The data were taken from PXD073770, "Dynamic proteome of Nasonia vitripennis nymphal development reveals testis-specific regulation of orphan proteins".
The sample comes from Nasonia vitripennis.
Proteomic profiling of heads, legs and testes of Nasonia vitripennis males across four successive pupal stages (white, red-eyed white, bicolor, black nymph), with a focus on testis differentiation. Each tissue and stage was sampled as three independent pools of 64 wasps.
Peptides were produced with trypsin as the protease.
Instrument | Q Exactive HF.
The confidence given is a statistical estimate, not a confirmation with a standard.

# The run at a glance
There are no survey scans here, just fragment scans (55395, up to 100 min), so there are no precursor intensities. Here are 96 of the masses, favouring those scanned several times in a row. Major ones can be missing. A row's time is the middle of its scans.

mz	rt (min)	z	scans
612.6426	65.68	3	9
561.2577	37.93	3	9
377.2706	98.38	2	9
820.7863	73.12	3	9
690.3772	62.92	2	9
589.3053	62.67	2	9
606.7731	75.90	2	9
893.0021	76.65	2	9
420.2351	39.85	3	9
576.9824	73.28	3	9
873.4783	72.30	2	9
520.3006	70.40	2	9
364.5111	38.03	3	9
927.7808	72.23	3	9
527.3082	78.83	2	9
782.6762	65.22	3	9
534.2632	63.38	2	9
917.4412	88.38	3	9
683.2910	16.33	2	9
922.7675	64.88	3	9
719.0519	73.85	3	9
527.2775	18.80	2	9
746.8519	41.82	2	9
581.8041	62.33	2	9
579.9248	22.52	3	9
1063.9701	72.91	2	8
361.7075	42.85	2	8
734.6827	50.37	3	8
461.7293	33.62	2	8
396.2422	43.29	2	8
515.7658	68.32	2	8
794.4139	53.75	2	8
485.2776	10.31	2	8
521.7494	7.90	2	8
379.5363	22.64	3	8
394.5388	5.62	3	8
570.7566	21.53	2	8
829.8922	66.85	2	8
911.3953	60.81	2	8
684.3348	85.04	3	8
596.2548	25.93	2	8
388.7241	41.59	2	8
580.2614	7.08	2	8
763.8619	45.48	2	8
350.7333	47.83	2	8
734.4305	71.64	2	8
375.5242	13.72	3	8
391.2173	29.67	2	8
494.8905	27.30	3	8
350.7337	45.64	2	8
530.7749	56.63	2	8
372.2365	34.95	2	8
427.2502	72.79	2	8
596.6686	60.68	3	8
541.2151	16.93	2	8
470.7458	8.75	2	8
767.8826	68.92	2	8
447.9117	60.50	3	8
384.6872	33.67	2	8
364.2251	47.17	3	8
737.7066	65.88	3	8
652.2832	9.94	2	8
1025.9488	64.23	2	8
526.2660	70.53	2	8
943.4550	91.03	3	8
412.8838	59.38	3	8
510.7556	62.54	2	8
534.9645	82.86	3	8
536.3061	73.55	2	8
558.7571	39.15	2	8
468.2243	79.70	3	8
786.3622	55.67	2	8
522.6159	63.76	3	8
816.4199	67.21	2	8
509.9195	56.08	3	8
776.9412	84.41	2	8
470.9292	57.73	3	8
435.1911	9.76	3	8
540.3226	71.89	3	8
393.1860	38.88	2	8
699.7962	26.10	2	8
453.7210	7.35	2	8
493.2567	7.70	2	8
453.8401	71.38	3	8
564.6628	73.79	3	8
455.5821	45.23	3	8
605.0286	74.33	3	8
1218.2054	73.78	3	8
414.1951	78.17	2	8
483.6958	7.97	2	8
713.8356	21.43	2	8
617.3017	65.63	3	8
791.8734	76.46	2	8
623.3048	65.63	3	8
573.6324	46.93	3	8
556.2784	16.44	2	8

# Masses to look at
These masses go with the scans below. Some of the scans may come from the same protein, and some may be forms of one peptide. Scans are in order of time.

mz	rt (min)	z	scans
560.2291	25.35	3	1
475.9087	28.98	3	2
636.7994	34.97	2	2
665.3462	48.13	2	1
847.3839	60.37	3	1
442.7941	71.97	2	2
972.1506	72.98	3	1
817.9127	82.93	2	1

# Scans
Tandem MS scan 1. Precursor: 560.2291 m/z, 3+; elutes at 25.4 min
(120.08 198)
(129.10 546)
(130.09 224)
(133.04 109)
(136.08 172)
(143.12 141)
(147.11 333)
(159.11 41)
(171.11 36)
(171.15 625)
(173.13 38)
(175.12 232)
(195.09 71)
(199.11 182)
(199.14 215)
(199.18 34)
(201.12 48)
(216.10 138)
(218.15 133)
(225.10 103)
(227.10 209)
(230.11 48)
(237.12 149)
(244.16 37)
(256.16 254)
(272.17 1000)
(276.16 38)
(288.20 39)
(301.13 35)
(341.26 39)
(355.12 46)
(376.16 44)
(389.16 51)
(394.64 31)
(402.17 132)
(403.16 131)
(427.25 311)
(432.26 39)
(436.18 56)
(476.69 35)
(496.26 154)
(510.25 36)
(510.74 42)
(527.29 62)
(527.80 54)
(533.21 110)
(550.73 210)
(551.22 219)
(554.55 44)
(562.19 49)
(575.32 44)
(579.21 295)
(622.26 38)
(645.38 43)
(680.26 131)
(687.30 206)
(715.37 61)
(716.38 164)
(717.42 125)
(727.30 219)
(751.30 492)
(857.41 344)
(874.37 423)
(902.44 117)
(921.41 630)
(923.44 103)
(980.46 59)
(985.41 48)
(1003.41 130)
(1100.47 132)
Best hit: C(cam)GHSHPEFGSFC(cam)EK
Assignment confidence: 99%
Protein: N-sulfoglucosamine sulfohydrolase (100119668, A0A7M7GF08)
Peak assignments:
mz,ion
120.08,immonium F
129.10,y1-H2O
130.09,y1-NH3
133.04,a1
147.11,y1
276.16,y2
355.12,b3
403.16,b7(2+)
436.18,y3
476.69,b8(2+)
550.73,y9(2+)
551.22,a5
554.55,parent-NH3(3+)
579.21,b5
622.26,b11(2+)
727.30,y6
751.30,y13-NH3(2+)
874.37,y7
985.41,y8-H2O
1003.41,y8
1100.47,y9

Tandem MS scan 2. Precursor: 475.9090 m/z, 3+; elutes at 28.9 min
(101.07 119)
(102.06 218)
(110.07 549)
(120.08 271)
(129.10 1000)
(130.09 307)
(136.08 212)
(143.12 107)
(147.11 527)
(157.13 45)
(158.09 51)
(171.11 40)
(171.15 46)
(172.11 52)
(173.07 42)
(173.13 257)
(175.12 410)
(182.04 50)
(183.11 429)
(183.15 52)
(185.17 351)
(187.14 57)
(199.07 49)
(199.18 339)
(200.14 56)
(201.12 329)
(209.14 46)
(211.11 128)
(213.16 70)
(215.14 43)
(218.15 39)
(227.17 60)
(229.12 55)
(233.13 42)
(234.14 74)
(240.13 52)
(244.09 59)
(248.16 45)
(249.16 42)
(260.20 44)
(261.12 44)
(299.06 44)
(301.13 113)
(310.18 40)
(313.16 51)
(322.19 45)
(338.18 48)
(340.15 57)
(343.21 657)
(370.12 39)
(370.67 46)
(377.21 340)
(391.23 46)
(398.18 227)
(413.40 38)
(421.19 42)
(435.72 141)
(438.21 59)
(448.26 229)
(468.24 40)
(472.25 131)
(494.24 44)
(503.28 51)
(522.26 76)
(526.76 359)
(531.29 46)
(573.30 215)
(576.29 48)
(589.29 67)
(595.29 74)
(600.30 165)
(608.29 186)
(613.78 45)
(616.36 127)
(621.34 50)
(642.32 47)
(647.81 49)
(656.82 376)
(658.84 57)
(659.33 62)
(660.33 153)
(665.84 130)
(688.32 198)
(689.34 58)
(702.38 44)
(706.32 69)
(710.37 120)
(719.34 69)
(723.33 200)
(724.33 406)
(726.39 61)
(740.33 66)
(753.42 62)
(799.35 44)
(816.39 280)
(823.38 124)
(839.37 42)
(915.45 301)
Best hit: LPYHVQDTEPAR
Assignment confidence: 99%
Protein: N-sulfoglucosamine sulfohydrolase (100119668, A0A7M7GF08)
Peak assignments:
mz,ion
101.07,immonium Q
102.06,immonium E
110.07,immonium H
136.08,immonium Y
158.09,y1-NH3
172.11,y3(2+)
175.12,y1
183.15,a2
343.21,y3
398.18,int PYH
438.21,y11(3+)
472.25,y4
526.76,y9(2+)
573.30,y5
608.29,y10(2+)
647.81,y11-H2O(2+)
656.82,y11(2+)
688.32,y6
740.33,int PYHVQD
799.35,y7-NH3
816.39,y7
915.45,y8

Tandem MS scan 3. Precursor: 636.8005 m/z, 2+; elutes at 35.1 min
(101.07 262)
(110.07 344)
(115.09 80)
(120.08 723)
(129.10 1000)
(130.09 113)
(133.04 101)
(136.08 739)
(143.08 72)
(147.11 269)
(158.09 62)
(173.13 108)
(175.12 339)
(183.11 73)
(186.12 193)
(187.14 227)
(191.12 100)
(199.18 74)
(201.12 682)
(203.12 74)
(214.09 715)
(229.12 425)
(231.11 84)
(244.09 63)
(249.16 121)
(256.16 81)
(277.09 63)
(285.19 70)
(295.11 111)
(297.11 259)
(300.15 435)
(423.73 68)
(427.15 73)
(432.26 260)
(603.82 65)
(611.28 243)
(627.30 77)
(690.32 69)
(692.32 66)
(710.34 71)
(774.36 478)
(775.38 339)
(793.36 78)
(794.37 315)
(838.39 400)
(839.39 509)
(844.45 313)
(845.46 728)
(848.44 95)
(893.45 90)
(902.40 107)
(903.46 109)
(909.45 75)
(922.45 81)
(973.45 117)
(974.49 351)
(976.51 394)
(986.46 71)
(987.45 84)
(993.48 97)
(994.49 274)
Best hit: DIAAQYTTM(ox)SR
Assignment confidence: 99%
Protein: N-sulfoglucosamine sulfohydrolase (100119668, A0A7M7GF08)
Peak assignments:
mz,ion
101.07,immonium Q
136.08,immonium Y
158.09,y1-NH3
175.12,y1
201.12,a2
229.12,b2
256.16,int IAA
300.15,b3
611.28,y5
710.34,y6-CH4SO
902.40,y7
909.45,y8-CH4SO

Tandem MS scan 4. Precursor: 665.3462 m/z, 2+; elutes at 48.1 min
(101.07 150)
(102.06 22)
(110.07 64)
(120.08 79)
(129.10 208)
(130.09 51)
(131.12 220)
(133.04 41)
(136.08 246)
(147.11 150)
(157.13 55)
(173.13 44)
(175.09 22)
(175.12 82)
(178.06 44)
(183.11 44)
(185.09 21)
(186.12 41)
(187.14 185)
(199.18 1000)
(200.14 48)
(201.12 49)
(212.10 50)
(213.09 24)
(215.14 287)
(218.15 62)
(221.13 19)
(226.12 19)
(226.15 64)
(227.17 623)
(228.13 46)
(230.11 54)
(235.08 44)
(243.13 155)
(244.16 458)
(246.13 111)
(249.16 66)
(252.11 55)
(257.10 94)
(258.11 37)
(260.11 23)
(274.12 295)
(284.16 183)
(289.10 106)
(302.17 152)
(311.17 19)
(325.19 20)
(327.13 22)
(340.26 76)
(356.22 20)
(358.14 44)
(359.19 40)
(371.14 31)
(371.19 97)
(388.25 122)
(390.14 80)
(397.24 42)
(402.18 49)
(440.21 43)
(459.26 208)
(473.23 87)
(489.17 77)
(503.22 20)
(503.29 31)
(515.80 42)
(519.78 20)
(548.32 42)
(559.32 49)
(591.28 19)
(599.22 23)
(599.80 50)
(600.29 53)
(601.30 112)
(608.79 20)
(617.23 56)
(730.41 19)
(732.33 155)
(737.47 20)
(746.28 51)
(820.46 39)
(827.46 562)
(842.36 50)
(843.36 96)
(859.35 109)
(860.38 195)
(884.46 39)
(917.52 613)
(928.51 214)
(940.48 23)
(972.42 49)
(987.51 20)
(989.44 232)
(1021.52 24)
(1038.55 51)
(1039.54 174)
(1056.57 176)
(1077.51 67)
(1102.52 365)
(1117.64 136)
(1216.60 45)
Best hit: IC(cam)QTPNLDGLAK
Assignment confidence: 99%
Protein: N-sulfoglucosamine sulfohydrolase (100119668, A0A7M7GF08)
Peak assignments:
mz,ion
101.07,immonium Q
129.10,y1-H2O
130.09,y1-NH3
133.04,immonium C(cam)
147.11,y1
200.14,y2-H2O
201.12,y2-NH3
218.15,y2
246.13,a2
274.12,b2
325.19,int PNL
388.25,y4
390.14,int C(cam)QT
402.18,b3
440.21,int PNLD
503.29,y5
519.78,y10-H2O(2+)
599.80,y11-H2O(2+)
608.79,y11(2+)
730.41,y7
827.46,y8
928.51,y9
1038.55,y10-H2O
1039.54,y10-NH3
1056.57,y10
1216.60,y11

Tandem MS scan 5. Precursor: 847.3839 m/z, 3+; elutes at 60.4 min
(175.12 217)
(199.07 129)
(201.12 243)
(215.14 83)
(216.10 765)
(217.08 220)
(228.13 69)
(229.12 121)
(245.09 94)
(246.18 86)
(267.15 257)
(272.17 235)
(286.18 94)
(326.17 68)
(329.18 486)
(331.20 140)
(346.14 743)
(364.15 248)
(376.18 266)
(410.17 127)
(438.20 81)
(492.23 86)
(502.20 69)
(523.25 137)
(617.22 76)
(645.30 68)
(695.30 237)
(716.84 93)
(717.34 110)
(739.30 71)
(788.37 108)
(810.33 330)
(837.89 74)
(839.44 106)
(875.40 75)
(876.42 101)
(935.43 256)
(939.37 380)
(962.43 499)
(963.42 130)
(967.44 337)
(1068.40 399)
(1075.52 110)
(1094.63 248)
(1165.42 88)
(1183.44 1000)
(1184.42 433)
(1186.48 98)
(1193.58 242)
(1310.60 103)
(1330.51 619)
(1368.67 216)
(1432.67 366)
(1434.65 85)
Best hit: TNLYDPGM(ox)AEPM(ox)IISSPYHTDR
Assignment confidence: 90%
Protein: N-sulfoglucosamine sulfohydrolase (100119668, A0A7M7GF08)
Peak assignments:
mz,ion
175.12,y1
199.07,b2-NH3
216.10,b2
329.18,b3
438.20,y7(2+)
502.20,int PGM(ox)AE
716.84,y12(2+)
717.34,y12(2+) M+1
788.37,y6
875.40,y7
962.43,y8
967.44,y17(2+)
1075.52,y9
1432.67,y12

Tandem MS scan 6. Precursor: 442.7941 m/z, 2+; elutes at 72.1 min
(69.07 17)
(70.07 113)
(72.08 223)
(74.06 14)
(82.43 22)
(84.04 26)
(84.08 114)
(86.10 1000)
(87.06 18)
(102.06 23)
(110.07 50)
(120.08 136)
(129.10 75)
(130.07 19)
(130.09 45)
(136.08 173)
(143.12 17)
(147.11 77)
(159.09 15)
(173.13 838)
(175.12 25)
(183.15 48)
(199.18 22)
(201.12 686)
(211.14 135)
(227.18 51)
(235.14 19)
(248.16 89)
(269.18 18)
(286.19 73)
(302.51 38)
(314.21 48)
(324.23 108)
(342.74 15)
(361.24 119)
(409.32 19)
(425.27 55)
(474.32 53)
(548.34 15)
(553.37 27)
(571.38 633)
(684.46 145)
Best hit: SLIPLLTK
Assignment confidence: 99%
Protein: N-sulfoglucosamine sulfohydrolase (100119668, A0A7M7GF08)
Peak assignments:
mz,ion
70.07,immonium P
74.06,immonium T
84.08,immonium K-NH3
86.10,immonium L/I
129.10,y1-H2O
130.09,y1-NH3
147.11,y1
173.13,a2
183.15,int IP-CO
199.18,int LI-CO
201.12,b2
211.14,int IP
227.18,int LI
248.16,y2
286.19,y5(2+)
314.21,b3
324.23,int LIP
342.74,y6(2+)
361.24,y3
425.27,int PLLT
474.32,y4
553.37,y5-H2O
571.38,y5
684.46,y6

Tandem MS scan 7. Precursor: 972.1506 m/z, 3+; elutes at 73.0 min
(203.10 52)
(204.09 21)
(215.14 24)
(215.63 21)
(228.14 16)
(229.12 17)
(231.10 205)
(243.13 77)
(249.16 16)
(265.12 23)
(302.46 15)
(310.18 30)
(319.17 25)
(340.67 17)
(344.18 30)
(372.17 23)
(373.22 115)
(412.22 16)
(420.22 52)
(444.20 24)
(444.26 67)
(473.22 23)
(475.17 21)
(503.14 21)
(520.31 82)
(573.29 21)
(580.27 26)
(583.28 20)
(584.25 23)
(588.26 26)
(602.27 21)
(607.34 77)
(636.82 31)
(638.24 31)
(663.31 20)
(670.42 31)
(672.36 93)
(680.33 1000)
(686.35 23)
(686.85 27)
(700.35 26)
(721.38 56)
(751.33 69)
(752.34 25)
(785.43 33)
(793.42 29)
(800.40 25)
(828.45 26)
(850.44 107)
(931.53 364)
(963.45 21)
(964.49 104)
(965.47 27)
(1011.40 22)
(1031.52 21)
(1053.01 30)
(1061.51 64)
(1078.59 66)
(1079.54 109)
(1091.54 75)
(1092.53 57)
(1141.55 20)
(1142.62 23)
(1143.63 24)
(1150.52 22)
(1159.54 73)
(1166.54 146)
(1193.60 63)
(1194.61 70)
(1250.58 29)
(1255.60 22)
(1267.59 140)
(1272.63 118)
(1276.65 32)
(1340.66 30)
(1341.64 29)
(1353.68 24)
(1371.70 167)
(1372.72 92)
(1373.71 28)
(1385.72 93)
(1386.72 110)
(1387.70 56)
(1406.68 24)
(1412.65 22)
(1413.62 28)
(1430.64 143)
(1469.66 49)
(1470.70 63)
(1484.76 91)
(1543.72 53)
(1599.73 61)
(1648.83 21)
Best hit: ELETAGVKDDTLVIYTSDNGIPYTSGR
Assignment confidence: 99%
Protein: N-sulfoglucosamine sulfohydrolase (100119668, A0A7M7GF08)
Peak assignments:
mz,ion
203.10,int ET-CO
215.14,a2
231.10,int ET
243.13,b2
265.12,int YT
319.17,y3
340.67,y6(2+)
344.18,a3
372.17,b3
420.22,y4
473.22,b4
580.27,b11(2+)
583.28,y5
636.82,b12(2+)
663.31,y6-NH3
680.33,y6
686.35,b13(2+)
686.85,b13(2+) M+1
700.35,b7
793.42,y7
828.45,b8
850.44,y8
964.49,y9
1053.01,b20-NH3(2+)
1061.51,b20(2+)
1141.55,b11-H2O
1159.54,b11
1166.54,y11
1250.58,y12-NH3
1255.60,b12-NH3
1267.59,y12
1272.63,b12
1353.68,b13-H2O
1371.70,b13
1412.65,y13-H2O
1413.62,y13-NH3
1430.64,y13
1484.76,b14
1543.72,y14
Likely also present: IDTNINEC(cam)QALILAPTR [z=2] - b2 229.12, y3 373.22, y4 444.26, y6 670.42, y12 1385.72

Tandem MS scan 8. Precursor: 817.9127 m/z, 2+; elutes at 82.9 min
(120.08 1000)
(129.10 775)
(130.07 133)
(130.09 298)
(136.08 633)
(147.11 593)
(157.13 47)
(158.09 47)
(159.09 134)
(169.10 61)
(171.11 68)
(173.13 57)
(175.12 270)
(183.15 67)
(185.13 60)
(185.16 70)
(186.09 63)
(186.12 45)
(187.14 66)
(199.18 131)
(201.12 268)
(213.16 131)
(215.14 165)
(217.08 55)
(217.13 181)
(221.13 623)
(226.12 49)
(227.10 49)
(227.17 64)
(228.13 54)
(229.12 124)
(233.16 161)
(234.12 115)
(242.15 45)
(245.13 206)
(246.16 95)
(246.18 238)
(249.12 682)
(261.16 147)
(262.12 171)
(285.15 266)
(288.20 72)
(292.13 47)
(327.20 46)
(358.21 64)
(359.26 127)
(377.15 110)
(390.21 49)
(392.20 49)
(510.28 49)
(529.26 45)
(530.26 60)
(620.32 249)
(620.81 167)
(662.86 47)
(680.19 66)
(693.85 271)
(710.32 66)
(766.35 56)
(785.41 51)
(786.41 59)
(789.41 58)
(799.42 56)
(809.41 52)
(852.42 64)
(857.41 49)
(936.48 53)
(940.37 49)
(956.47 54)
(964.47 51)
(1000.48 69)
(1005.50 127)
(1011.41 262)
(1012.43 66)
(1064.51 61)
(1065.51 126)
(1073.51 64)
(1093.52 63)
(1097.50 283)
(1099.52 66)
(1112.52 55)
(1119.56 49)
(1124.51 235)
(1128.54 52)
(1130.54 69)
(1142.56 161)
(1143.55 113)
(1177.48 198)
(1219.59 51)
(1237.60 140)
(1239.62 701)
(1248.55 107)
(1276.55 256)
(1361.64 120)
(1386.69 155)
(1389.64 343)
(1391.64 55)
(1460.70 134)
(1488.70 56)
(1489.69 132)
Best hit: NAVLLLADDAGFEMR
Assignment confidence: 99%
Protein: N-sulfoglucosamine sulfohydrolase (100119668, A0A7M7GF08)
Peak assignments:
mz,ion
120.08,immonium F
158.09,a2
175.12,y1
186.09,b2
285.15,b3
710.32,y6
809.41,parent-NH3(2+)
940.37,y8
1011.41,y9
1124.51,y10
1219.59,y11-H2O
1237.60,y11
1460.70,b14

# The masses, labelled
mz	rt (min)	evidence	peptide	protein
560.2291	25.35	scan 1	C(cam)GHSHPEFGSFC(cam)EK	N-sulfoglucosamine sulfohydrolase (A0A7M7GF08)
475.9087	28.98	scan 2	LPYHVQDTEPAR	N-sulfoglucosamine sulfohydrolase (A0A7M7GF08)
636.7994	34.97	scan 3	DIAAQYTTM(ox)SR	N-sulfoglucosamine sulfohydrolase (A0A7M7GF08)
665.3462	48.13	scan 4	IC(cam)QTPNLDGLAK	N-sulfoglucosamine sulfohydrolase (A0A7M7GF08)
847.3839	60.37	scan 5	TNLYDPGM(ox)AEPM(ox)IISSPYHTDR	N-sulfoglucosamine sulfohydrolase (A0A7M7GF08)
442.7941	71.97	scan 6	SLIPLLTK	N-sulfoglucosamine sulfohydrolase (A0A7M7GF08)
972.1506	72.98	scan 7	ELETAGVKDDTLVIYTSDNGIPYTSGR	N-sulfoglucosamine sulfohydrolase (A0A7M7GF08)
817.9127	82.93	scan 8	NAVLLLADDAGFEMR	N-sulfoglucosamine sulfohydrolase (A0A7M7GF08)

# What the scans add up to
- Scans 1, 2, 3, 4, 5, 6, 7 and 8: 8 peptides of N-sulfoglucosamine sulfohydrolase (100119668, A0A7M7GF08). These scans cover residues 27-41, 47-58, 186-199, 225-236, 238-248, 259-307 and 348-355 of its 510 residues.